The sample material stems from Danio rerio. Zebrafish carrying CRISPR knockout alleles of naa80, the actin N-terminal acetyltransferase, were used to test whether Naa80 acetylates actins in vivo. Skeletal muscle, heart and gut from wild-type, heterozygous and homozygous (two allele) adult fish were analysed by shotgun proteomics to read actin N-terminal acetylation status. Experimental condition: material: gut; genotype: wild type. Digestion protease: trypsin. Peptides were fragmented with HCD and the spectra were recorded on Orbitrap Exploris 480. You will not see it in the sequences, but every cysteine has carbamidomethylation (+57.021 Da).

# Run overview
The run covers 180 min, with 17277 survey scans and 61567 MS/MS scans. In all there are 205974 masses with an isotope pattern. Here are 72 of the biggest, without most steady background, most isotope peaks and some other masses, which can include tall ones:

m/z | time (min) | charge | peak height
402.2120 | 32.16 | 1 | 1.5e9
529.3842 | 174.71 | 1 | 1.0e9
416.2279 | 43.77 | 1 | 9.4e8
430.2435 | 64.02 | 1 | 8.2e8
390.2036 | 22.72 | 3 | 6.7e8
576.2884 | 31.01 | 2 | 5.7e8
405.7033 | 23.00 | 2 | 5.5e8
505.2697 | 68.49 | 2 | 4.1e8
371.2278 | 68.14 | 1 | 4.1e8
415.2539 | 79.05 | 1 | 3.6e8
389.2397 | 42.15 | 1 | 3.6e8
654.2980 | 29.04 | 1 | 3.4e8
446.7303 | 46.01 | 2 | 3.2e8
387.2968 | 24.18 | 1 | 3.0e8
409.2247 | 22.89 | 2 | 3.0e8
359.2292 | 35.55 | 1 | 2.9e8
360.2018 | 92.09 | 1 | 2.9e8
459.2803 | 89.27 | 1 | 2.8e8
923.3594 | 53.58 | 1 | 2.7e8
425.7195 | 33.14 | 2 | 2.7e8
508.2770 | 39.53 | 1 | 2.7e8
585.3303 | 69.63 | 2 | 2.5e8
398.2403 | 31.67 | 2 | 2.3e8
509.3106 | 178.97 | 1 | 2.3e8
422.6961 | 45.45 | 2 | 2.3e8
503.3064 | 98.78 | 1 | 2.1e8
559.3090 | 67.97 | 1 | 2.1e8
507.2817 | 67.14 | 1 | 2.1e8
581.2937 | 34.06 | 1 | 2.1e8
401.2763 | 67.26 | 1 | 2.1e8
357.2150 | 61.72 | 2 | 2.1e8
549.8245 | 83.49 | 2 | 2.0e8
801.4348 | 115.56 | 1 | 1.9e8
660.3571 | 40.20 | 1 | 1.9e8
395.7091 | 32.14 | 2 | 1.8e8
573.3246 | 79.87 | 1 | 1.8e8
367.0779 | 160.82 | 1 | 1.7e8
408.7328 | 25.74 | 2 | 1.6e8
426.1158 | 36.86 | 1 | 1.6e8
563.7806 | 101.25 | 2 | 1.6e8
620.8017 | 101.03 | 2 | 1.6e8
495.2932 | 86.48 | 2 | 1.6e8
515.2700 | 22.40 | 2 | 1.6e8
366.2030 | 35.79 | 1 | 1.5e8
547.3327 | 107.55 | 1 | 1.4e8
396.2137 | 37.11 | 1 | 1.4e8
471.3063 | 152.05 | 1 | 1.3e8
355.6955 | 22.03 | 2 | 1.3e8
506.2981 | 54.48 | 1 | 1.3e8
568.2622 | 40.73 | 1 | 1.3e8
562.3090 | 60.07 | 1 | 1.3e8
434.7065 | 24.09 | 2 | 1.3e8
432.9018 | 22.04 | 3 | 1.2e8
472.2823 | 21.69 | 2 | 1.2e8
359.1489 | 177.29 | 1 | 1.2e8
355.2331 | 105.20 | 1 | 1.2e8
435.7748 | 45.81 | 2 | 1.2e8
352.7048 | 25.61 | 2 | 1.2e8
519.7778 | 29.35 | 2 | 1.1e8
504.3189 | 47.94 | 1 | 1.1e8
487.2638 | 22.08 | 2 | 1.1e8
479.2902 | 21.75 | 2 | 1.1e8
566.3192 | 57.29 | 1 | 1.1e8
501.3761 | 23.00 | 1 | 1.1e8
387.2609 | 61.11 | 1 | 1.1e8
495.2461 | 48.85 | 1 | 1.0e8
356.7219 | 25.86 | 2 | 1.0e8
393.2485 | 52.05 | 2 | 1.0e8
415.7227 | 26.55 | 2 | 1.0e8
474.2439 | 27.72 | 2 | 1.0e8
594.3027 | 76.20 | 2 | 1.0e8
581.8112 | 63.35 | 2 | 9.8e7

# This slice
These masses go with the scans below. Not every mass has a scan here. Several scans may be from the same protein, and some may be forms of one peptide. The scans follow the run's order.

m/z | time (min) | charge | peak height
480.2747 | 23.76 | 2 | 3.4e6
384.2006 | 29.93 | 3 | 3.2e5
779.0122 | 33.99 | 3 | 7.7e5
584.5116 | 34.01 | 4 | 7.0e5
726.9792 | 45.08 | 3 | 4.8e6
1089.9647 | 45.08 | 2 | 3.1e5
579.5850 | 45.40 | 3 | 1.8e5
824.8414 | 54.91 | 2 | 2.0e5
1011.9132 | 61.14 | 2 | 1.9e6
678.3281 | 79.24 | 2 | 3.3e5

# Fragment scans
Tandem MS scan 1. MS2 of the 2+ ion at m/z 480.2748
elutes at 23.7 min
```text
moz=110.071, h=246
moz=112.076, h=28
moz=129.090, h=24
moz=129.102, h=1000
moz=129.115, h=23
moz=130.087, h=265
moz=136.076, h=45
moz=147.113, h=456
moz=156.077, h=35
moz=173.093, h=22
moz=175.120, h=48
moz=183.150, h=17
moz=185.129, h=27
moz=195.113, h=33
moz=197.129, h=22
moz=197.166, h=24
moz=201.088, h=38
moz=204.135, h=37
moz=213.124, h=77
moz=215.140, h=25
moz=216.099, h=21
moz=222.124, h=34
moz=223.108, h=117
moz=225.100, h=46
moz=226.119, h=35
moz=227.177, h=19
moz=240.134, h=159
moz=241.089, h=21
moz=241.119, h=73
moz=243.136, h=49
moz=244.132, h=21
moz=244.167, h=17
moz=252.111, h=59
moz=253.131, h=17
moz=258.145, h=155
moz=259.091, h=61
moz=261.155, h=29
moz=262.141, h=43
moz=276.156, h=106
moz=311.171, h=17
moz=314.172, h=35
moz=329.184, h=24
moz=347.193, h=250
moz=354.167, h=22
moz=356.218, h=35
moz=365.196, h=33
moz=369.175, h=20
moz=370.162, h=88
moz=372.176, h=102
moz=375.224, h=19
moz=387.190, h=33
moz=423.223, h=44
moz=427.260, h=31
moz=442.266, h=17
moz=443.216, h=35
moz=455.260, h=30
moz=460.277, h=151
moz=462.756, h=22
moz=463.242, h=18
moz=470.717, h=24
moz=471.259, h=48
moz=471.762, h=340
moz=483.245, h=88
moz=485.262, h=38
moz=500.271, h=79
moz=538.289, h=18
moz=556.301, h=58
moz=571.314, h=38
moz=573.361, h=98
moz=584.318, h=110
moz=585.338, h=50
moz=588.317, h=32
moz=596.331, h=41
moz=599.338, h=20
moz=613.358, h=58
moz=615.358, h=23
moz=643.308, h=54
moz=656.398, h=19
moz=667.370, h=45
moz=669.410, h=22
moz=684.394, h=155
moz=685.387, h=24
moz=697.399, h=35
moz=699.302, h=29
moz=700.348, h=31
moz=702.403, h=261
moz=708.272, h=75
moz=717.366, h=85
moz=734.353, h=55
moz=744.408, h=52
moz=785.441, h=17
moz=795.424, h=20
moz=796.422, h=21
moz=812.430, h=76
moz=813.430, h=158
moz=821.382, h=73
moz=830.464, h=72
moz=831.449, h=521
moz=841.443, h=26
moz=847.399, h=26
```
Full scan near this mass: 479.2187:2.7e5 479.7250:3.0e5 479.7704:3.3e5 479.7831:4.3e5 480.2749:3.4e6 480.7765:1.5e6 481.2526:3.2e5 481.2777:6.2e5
Fragment annotation: [(147.113, "y1 +K"), (276.156, "y2 +E"), (347.193, "y3 +A"), (460.277, "y4 +I"), (573.361, "y5 +I"), (702.403, "y6 +E"), (831.449, "y7 +E"), (258.145, "b2 +KE"), (387.190, "b3 +E"), (500.271, "b4 +I"), (613.358, "b5 +I"), (684.394, "b6 +A"), (813.430, "b7 +E"), (129.102, "y1-H2O"), (130.087, "y1-NH3"), (329.184, "y3-H2O"), (442.266, "y4-H2O"), (240.134, "b2-H2O"), (241.119, "b2-NH3"), (369.175, "b3-H2O"), (370.162, "b3-NH3"), (483.245, "b4-NH3"), (596.331, "b5-NH3"), (667.370, "b6-NH3"), (795.424, "b7-H2O"), (656.398, "a6"), (785.441, "a7"), (471.762, "parent-NH3++"), (173.093, "int AE-CO"), (185.129, "int IA"), (201.088, "int AE"), (215.140, "int EI-CO"), (227.177, "int II"), (243.136, "int EI"), (259.091, "int EE"), (314.172, "int IAE"), (354.167, "int EEI-H2O"), (356.218, "int EII"), (372.176, "int EEI"), (485.262, "int EEII"), (796.422, "b7-H2O isotope")]
Interpretation: KEEIIAEK, probability 99%
From: Coronin-1C-A (coro1ca, B0R0D7)

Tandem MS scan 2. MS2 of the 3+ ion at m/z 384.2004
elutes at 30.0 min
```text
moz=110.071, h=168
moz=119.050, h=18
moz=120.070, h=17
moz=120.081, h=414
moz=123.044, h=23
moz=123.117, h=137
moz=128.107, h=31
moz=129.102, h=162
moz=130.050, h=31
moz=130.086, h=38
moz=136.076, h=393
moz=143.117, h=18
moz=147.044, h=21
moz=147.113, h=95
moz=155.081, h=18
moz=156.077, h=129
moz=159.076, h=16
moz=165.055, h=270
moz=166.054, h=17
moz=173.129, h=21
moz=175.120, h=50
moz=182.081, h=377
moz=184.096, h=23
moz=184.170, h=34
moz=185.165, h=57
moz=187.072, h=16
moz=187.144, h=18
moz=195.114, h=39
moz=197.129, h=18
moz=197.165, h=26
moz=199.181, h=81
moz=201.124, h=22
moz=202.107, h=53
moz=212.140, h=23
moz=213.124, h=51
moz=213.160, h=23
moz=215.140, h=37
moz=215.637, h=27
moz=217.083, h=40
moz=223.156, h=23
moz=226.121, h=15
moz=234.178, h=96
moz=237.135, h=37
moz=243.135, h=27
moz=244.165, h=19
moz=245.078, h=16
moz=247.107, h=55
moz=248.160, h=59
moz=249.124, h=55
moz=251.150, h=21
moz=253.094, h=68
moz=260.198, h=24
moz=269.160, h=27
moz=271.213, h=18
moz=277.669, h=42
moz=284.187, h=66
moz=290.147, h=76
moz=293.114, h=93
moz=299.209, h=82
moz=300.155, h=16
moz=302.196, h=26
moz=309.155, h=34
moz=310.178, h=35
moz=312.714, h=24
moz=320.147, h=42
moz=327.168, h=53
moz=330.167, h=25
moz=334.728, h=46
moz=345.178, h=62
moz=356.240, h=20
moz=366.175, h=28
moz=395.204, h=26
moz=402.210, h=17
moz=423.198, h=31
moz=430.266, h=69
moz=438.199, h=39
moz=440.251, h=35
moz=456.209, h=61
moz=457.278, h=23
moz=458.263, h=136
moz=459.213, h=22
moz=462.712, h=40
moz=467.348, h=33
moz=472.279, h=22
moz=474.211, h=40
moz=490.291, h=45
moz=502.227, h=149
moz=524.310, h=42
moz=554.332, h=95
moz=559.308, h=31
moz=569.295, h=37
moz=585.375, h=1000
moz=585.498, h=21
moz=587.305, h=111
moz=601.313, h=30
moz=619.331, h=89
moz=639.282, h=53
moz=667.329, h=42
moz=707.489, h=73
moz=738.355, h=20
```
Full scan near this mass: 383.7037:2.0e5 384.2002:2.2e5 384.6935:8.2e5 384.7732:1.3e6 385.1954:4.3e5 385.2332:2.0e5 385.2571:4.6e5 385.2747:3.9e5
Fragment annotation: [(175.120, "y1 +R"), (290.147, "y2 +D"), (502.227, "y4 +PD"), (639.282, "y5 +H"), (320.147, "y5++"), (738.355, "y6 +V"), (462.712, "y8++ +GE"), (199.181, "a2"), (110.071, "imm H")]
Interpretation: LIGEVHPDDR, probability 70%
From: Cytochrome b5 (cyb5a, Q7T341), if the peptide is right

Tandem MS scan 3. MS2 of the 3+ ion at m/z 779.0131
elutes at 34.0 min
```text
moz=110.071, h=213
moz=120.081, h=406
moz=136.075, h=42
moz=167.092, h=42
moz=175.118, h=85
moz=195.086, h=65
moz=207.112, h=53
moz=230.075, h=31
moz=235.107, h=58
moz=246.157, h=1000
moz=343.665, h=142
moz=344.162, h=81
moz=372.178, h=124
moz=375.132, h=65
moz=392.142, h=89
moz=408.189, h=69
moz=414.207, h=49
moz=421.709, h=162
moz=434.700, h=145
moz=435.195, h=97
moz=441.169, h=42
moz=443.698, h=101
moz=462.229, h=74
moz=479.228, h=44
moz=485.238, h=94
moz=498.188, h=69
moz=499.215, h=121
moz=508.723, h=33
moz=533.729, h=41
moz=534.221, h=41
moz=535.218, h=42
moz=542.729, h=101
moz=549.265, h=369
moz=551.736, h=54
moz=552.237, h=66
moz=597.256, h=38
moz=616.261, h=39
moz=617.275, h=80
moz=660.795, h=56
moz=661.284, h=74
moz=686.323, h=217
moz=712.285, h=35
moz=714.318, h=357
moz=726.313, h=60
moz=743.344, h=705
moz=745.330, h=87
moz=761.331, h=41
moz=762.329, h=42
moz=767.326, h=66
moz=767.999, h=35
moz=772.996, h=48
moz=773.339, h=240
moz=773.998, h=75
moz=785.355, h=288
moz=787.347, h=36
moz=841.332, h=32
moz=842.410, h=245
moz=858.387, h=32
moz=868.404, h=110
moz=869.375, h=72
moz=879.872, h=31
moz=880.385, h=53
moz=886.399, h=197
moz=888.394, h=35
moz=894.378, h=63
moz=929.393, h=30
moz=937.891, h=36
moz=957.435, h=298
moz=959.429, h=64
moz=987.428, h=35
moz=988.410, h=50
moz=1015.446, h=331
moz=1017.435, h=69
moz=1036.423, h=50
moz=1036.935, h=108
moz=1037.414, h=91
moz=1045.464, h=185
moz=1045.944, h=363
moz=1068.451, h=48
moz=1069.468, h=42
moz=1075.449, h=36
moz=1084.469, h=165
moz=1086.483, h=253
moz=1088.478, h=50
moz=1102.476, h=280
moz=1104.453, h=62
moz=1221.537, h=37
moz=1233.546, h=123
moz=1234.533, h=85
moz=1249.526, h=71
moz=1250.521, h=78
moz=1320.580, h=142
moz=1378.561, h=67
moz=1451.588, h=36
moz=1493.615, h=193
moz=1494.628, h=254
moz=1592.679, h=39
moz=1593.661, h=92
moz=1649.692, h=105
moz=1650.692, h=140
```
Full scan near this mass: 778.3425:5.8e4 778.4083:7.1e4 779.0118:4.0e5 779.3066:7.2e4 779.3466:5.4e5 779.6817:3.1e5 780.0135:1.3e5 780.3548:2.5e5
Fragment annotation: [(175.118, "y1 +R"), (246.157, "y2 +A"), (462.229, "y4 +TD"), (549.265, "y5 +S"), (686.323, "y6 +H"), (343.665, "y6++"), (743.344, "y7 +G"), (372.178, "y7++"), (842.410, "y8 +V"), (421.709, "y8++"), (957.435, "y9 +D"), (479.228, "y9++"), (1086.483, "y10 +E"), (1233.546, "y11 +F"), (617.275, "y11++"), (1320.580, "y12 +S"), (660.795, "y12++"), (414.207, "b3 +REQ"), (485.238, "b4 +A"), (714.318, "b7 +GGD"), (785.355, "b8 +A"), (886.399, "b9 +T"), (443.698, "b9++"), (1015.446, "b10 +E"), (1102.476, "b11 +S"), (551.736, "b11++"), (1249.526, "b12 +F"), (1378.561, "b13 +E"), (1493.615, "b14 +D"), (1592.679, "b15 +V"), (1649.692, "b16 +G"), (344.162, "y3-NH3"), (726.313, "y7-NH3"), (1068.451, "y10-H2O"), (1069.468, "y10-NH3"), (767.326, "y14-NH3++"), (888.394, "y17-H2O++"), (868.404, "b9-H2O"), (869.375, "b9-NH3"), (434.700, "b9-H2O++"), (435.195, "b9-NH3++"), (499.215, "b10-H2O++"), (1084.469, "b11-H2O"), (542.729, "b11-H2O++"), (616.261, "b12-H2O++"), (1036.423, "b20-H2O++"), (1036.935, "b20-NH3++"), (772.996, "parent-H2O+++"), (773.339, "parent-NH3+++"), (167.092, "int GH-CO"), (195.086, "int GH"), (207.112, "int SF-CO"), (230.075, "int GGD"), (235.107, "int SF"), (392.142, "int FED"), (441.169, "int HSTD"), (110.071, "imm H"), (120.081, "imm F"), (552.237, "b11++ isotope"), (1250.521, "b12 isotope"), (1494.628, "b14 isotope"), (1650.692, "b16 isotope")]
Interpretation: REQAGGDATESFEDVGHSTDAR, probability 99%
From: Cytochrome b5 (cyb5a, Q7T341)

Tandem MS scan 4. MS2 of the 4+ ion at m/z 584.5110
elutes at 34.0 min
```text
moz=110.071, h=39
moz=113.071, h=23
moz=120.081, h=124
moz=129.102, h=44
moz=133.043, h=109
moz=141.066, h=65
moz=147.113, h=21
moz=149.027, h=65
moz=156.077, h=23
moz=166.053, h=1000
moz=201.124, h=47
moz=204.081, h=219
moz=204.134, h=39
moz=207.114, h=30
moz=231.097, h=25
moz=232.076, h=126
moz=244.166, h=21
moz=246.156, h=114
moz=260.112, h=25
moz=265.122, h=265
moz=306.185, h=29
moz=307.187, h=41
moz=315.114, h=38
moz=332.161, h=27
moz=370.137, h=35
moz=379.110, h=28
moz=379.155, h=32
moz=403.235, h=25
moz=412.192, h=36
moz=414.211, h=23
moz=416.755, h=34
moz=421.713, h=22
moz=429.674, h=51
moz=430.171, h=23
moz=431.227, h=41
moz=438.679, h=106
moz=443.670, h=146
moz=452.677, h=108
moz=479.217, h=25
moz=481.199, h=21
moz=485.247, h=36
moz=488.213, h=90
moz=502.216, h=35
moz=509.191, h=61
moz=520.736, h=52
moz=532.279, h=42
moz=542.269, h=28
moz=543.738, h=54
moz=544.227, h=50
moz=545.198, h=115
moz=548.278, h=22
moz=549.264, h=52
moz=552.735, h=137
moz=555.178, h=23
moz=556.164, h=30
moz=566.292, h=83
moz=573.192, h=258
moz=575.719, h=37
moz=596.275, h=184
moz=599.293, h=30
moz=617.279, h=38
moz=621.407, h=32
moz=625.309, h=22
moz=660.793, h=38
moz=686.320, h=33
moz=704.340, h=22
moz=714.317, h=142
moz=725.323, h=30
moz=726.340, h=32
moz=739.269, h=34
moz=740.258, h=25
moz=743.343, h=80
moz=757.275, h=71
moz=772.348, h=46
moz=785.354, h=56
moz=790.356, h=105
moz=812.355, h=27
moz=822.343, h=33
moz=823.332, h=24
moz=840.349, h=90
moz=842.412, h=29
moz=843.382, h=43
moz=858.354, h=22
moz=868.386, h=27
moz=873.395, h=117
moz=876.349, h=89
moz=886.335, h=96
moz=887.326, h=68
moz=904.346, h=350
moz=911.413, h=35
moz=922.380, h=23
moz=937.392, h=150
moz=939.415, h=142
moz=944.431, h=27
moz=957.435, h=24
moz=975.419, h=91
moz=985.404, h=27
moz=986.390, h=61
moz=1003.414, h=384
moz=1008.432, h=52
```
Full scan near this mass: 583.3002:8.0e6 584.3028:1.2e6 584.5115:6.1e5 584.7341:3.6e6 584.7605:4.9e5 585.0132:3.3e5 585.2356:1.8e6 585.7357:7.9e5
The same neutral mass as scan 3, at another charge and at about the same time. The peaks in common include that scan's y6, y7, y8, y8++, y9, y9++, y11++ and y12++.
Fragment annotation: [(246.156, "y2 +AR"), (549.264, "y5 +STD"), (686.320, "y6 +H"), (743.343, "y7 +G"), (842.412, "y8 +V"), (421.713, "y8++"), (957.435, "y9 +D"), (479.217, "y9++"), (543.738, "y10++ +E"), (617.279, "y11++ +F"), (660.793, "y12++ +S"), (725.323, "y13++ +E"), (414.211, "b3 +REQ"), (485.247, "b4 +A"), (542.269, "b5 +G"), (599.293, "b6 +G"), (714.317, "b7 +D"), (785.354, "b8 +A"), (937.392, "b18++"), (939.415, "y9-H2O"), (868.386, "b9-H2O"), (110.071, "imm H"), (120.081, "imm F")]
Interpretation: REQAGGDATESFEDVGHSTDAR, probability 99%
From: Cytochrome b5 (cyb5a, Q7T341)

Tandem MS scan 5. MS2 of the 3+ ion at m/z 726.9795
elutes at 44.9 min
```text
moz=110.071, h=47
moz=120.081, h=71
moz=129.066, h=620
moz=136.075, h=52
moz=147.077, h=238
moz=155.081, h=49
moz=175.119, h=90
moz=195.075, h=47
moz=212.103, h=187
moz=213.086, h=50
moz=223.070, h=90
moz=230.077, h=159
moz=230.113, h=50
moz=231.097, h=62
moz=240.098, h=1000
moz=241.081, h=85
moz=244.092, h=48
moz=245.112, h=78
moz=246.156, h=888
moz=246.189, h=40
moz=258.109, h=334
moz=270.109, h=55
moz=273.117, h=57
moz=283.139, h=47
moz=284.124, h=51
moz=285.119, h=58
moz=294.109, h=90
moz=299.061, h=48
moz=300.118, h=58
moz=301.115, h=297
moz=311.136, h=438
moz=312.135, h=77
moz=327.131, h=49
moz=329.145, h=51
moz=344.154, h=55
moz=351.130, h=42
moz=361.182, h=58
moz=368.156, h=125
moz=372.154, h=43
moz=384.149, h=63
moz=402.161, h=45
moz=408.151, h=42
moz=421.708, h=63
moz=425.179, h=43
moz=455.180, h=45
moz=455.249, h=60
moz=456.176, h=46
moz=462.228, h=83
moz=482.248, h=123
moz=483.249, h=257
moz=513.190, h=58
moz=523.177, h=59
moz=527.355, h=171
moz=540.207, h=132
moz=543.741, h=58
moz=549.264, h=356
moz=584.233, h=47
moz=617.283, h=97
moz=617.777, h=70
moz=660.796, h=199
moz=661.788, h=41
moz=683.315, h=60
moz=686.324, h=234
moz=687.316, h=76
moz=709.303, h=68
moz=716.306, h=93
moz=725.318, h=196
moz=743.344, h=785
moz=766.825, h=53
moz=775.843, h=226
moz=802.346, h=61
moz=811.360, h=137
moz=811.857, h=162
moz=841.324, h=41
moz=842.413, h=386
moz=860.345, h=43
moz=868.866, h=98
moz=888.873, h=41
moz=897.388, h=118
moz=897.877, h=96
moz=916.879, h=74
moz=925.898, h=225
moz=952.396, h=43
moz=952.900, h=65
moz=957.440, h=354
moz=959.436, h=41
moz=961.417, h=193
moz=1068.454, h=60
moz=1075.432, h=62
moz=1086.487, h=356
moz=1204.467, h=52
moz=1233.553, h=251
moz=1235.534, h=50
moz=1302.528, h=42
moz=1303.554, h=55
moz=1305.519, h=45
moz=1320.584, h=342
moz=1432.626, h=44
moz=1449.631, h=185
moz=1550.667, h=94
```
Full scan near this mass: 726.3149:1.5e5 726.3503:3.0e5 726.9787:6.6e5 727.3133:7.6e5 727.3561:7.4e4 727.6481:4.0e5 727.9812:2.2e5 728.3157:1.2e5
Against scan 4, the neutral mass is about 156.10 Da lighter. Recurring here: that scan's y7, y8, y8++, y9, y10++, y11++, y12++ and y13++. Moved by the same mass: scan 4's b3 to 258.109 (b2 here), b4 to 329.145 (b3 here).
Fragment annotation: [(175.119, "y1 +R"), (246.156, "y2 +A"), (361.182, "y3 +D"), (462.228, "y4 +T"), (549.264, "y5 +S"), (686.324, "y6 +H"), (743.344, "y7 +G"), (842.413, "y8 +V"), (421.708, "y8++"), (957.440, "y9 +D"), (1086.487, "y10 +E"), (543.741, "y10++"), (1233.553, "y11 +F"), (617.283, "y11++"), (1320.584, "y12 +S"), (660.796, "y12++"), (1449.631, "y13 +E"), (725.318, "y13++"), (1550.667, "y14 +T"), (775.843, "y14++"), (811.360, "y15++ +A"), (868.866, "y16++ +D"), (897.388, "y17++ +G"), (925.898, "y18++ +G"), (961.417, "y19++ +A"), (258.109, "b2 +EQ"), (329.145, "b3 +A"), (344.154, "y3-NH3"), (1303.554, "y12-NH3"), (716.306, "y13-H2O++"), (766.825, "y14-H2O++"), (802.346, "y15-H2O++"), (888.873, "y17-NH3++"), (916.879, "y18-H2O++"), (952.396, "y19-H2O++"), (952.900, "y19-NH3++"), (240.098, "b2-H2O"), (241.081, "b2-NH3"), (311.136, "b3-H2O"), (368.156, "b4-H2O"), (425.179, "b5-H2O"), (540.207, "b6-H2O"), (841.324, "b9-H2O"), (1075.432, "b11-H2O"), (1204.467, "b12-H2O"), (230.113, "a2"), (129.066, "int AG"), (213.086, "int TE-H2O"), (230.077, "int GGD"), (231.097, "int TE"), (244.092, "int GDA"), (301.115, "int AGGD"), (110.071, "imm H"), (120.081, "imm F"), (811.857, "y15++ isotope")]
Interpretation: EQAGGDATESFEDVGHSTDAR, probability 99%
From: Cytochrome b5 (cyb5a, Q7T341)

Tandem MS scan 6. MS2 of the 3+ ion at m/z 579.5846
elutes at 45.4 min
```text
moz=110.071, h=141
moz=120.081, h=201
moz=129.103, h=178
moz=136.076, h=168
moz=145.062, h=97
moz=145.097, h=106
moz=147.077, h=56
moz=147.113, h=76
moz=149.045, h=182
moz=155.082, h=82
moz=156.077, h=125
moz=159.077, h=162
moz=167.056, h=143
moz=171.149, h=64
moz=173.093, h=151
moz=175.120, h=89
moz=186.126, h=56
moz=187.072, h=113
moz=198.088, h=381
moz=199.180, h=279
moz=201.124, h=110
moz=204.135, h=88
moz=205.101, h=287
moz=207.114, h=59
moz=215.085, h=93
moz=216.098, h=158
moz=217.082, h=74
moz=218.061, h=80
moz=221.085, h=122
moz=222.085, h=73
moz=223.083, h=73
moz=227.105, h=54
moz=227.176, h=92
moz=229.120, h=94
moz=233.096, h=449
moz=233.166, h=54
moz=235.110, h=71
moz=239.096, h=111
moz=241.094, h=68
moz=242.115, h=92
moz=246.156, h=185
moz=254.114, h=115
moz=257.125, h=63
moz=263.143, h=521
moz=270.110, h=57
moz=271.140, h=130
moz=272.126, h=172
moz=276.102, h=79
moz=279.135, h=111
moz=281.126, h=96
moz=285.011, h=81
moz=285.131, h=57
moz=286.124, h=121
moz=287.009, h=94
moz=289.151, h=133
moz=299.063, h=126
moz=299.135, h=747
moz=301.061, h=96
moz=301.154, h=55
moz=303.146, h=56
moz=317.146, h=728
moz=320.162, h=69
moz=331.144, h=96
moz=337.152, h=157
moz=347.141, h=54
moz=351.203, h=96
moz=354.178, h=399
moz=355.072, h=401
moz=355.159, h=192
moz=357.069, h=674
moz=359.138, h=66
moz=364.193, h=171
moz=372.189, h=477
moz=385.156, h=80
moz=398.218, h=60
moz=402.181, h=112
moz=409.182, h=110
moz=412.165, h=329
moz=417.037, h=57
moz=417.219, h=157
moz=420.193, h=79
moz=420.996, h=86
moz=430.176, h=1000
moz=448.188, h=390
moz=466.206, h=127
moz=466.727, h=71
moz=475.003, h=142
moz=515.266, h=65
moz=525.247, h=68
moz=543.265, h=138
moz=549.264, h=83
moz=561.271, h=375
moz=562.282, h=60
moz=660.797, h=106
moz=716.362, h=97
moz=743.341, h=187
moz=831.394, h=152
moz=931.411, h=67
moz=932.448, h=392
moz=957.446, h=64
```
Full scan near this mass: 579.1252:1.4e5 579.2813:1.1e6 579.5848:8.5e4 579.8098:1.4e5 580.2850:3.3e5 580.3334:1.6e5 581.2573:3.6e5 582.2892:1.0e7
Against scan 5, the neutral mass is about 442.18 Da lighter. Recurring here: scan 5's y1, y2, y5, y7, y9 and y12++.
Fragment annotation: [(175.120, "y1 +R"), (246.156, "y2 +A"), (549.264, "y5 +STD"), (743.341, "y7 +GH"), (957.446, "y9 +DV"), (660.797, "y12++ +SFE"), (187.072, "b2 +DA"), (270.110, "b3-H2O"), (159.077, "a2"), (110.071, "imm H"), (120.081, "imm F")]
Interpretation: DATESFEDVGHSTDAR, probability 70%
From: Cytochrome b5 (cyb5a, Q7T341), if the peptide is right

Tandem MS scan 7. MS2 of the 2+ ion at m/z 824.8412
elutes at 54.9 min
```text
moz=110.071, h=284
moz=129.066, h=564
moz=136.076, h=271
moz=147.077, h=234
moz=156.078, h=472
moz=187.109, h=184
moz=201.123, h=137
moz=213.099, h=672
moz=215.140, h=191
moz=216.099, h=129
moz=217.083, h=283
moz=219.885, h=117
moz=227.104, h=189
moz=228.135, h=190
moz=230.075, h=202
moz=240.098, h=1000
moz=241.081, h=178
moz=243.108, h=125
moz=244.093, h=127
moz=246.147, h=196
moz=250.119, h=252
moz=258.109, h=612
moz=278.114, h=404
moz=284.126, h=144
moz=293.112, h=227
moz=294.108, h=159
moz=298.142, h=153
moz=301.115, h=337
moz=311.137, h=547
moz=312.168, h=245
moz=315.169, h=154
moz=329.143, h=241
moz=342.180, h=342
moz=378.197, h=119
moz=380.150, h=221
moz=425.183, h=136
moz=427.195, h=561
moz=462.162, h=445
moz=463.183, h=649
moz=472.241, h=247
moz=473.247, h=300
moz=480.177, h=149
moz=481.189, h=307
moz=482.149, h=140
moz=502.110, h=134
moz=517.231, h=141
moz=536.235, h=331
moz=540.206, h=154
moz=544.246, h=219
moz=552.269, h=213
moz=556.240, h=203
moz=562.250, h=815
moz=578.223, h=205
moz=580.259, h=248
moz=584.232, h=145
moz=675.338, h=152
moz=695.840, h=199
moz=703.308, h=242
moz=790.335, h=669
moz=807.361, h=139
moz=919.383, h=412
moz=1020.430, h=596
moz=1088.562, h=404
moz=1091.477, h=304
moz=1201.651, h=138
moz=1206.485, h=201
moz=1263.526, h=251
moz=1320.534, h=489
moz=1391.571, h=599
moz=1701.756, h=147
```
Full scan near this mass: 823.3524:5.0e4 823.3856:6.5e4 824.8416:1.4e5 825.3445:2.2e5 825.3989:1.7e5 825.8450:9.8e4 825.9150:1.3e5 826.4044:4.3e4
Compared with scan 5, the neutral mass is about 530.25 Da lighter. Recurring here: that scan's b2 and b3. Shifted by that mass: scan 5's y6 to 156.078 (y1 here), y7 to 213.099 (y2 here), y8 to 312.168 (y3 here), y9 to 427.195 (y4 here), y10 to 556.240 (y5 here).
Fragment annotation: [(156.078, "y1 +H"), (213.099, "y2 +G"), (312.168, "y3 +V"), (427.195, "y4 +D"), (556.240, "y5 +E"), (703.308, "y6 +F"), (790.335, "y7 +S"), (919.383, "y8 +E"), (1020.430, "y9 +T"), (1091.477, "y10 +A"), (1206.485, "y11 +D"), (1263.526, "y12 +G"), (1320.534, "y13 +G"), (1391.571, "y14 +A"), (258.109, "b2 +EQ"), (329.143, "b3 +A"), (240.098, "b2-H2O"), (241.081, "b2-NH3"), (311.137, "b3-H2O"), (425.183, "b5-H2O"), (540.206, "b6-H2O"), (129.066, "int AG"), (217.083, "int ES"), (244.093, "int GDA"), (301.115, "int AGGD"), (110.071, "imm H")]
Interpretation: EQAGGDATESFEDVGH, probability 99%
From: Cytochrome b5 (cyb5a, Q7T341)

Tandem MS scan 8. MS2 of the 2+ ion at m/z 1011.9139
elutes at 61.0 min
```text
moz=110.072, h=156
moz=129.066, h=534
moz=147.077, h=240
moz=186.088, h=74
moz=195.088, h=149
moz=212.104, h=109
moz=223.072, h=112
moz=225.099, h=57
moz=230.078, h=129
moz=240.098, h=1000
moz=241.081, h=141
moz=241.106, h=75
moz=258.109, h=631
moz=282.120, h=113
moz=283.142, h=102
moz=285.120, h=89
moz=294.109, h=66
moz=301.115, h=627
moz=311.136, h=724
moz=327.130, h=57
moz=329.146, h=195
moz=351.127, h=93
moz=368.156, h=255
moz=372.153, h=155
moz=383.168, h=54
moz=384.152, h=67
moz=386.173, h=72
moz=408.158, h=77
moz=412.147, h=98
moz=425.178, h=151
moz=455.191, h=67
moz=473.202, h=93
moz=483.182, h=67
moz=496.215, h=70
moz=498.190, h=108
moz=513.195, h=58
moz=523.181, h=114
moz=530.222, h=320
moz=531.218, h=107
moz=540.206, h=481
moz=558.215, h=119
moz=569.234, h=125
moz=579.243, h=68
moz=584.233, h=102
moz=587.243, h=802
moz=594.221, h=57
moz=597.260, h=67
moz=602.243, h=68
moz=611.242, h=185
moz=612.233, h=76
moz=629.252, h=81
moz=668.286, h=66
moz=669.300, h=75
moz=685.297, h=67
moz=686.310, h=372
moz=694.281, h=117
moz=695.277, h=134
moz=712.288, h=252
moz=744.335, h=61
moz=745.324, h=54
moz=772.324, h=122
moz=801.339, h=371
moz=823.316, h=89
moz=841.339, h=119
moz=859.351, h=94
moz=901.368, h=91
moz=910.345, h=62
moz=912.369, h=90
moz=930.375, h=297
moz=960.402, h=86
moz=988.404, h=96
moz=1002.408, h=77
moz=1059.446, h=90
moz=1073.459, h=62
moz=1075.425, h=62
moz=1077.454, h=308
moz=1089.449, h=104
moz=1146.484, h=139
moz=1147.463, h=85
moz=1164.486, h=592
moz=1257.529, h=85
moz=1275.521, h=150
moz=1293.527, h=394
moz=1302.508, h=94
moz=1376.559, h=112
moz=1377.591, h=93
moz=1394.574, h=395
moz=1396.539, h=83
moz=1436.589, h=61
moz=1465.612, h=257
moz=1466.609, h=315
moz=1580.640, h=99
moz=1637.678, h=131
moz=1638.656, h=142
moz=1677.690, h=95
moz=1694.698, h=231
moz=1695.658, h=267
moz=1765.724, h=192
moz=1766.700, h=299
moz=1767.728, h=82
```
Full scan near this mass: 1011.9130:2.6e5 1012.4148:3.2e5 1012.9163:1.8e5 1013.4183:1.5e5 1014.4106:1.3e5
Relative to scan 5, the neutral mass is about 156.10 Da lighter. Shared peaks include scan 5's b2 and b3. Shifted by that mass: that scan's y6 to 530.222 (y5 here), y7 to 587.243 (y6 here), y8 to 686.310 (y7 here), y9 to 801.339 (y8 here), y10 to 930.375 (y9 here).
Fragment annotation: [(530.222, "y5"), (587.243, "y6 +G"), (686.310, "y7 +V"), (801.339, "y8 +D"), (930.375, "y9 +E"), (1077.454, "y10 +F"), (1164.486, "y11 +S"), (1293.527, "y12 +E"), (1394.574, "y13 +T"), (1465.612, "y14 +A"), (1580.640, "y15 +D"), (1637.678, "y16 +G"), (1694.698, "y17 +G"), (1765.724, "y18 +A"), (258.109, "b2 +EQ"), (329.146, "b3 +A"), (386.173, "b4 +G"), (558.215, "b6 +GD"), (629.252, "b7 +A"), (859.351, "b9 +TE"), (1436.589, "b14"), (569.234, "y6-H2O"), (912.369, "y9-H2O"), (1059.446, "y10-H2O"), (1146.484, "y11-H2O"), (1275.521, "y12-H2O"), (1376.559, "y13-H2O"), (240.098, "b2-H2O"), (241.081, "b2-NH3"), (311.136, "b3-H2O"), (368.156, "b4-H2O"), (425.178, "b5-H2O"), (540.206, "b6-H2O"), (611.242, "b7-H2O"), (612.233, "b7-NH3"), (712.288, "b8-H2O"), (841.339, "b9-H2O"), (1075.425, "b11-H2O"), (901.368, "b18-NH3++"), (129.066, "int AG"), (186.088, "int AGG"), (195.088, "int GH"), (225.099, "int HS"), (230.078, "int GGD"), (282.120, "int GHS"), (301.115, "int AGGD"), (383.168, "int GHST"), (110.072, "imm H"), (1466.609, "y14 isotope")]
Interpretation: EQAGGDATESFEDVGHSTDA, probability 99%
From: Cytochrome b5 (cyb5a, Q7T341)

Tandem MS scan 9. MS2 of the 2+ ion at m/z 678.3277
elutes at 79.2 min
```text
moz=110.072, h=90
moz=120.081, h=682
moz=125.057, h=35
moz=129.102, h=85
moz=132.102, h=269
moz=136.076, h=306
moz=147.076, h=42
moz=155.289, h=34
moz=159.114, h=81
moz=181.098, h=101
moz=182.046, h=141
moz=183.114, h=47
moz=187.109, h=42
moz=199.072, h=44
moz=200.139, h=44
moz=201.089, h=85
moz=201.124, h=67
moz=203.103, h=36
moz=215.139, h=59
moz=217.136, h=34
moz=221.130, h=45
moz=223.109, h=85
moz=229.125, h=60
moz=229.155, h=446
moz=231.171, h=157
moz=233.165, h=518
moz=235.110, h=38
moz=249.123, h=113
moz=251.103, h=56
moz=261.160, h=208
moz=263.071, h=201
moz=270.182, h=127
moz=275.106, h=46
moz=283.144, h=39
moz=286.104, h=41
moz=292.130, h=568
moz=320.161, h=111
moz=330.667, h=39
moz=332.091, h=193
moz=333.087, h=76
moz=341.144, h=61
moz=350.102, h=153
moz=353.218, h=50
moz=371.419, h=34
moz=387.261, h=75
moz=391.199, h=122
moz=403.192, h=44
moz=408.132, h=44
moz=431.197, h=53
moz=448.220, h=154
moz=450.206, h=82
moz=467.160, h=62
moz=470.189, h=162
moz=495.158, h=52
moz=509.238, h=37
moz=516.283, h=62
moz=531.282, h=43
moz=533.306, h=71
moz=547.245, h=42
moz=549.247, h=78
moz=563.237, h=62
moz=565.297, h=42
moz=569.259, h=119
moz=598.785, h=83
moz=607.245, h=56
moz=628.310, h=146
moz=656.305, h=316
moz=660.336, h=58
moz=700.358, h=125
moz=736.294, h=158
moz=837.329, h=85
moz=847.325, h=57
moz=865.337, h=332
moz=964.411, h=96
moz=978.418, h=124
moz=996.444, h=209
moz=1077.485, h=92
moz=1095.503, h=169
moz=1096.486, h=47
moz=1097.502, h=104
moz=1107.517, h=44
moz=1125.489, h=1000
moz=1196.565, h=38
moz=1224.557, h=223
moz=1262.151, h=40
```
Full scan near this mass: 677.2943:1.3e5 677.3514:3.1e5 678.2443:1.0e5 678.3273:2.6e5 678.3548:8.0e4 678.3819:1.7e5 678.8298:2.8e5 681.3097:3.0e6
Fragment annotation: [(132.102, "y1 +L"), (231.171, "y2 +V"), (700.358, "y7"), (1095.503, "y10 +EEH"), (261.160, "b2 +FL"), (656.305, "b5 +EEH"), (996.444, "b9"), (1125.489, "b10 +E"), (1224.557, "b11 +V"), (1077.485, "y10-H2O"), (233.165, "a2"), (628.310, "a5"), (1196.565, "a11"), (341.144, "int PGGE"), (470.189, "int PGGEE"), (509.238, "int LEEH"), (569.259, "int PGGEEV"), (110.072, "imm H"), (120.081, "imm F")]
Interpretation: FLEEHPGGEEVL, probability 55%
From: Cytochrome b5 (cyb5a, Q7T341), if the peptide is right

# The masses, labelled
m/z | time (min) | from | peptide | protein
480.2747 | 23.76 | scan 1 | KEEIIAEK | coro1ca
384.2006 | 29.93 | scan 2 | LIGEVHPDDR (uncertain) | cyb5a, if the peptide is right
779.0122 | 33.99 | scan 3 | REQAGGDATESFEDVGHSTDAR | cyb5a
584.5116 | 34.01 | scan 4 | REQAGGDATESFEDVGHSTDAR | cyb5a
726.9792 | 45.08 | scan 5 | EQAGGDATESFEDVGHSTDAR | cyb5a
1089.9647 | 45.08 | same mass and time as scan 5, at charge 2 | EQAGGDATESFEDVGHSTDAR | cyb5a
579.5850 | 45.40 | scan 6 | DATESFEDVGHSTDAR (uncertain) | cyb5a, if the peptide is right
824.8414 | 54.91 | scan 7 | EQAGGDATESFEDVGH | cyb5a
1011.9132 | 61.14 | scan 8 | EQAGGDATESFEDVGHSTDA | cyb5a
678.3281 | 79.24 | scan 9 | FLEEHPGGEEVL (uncertain) | cyb5a, if the peptide is right

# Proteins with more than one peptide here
- Scans 3, 4, 5, 7 and 8: 4 peptides of Cytochrome b5 (cyb5a, Q7T341). These scans cover residues 54-75 of its 137 residues. Scans 2, 6 and 9 may belong here too.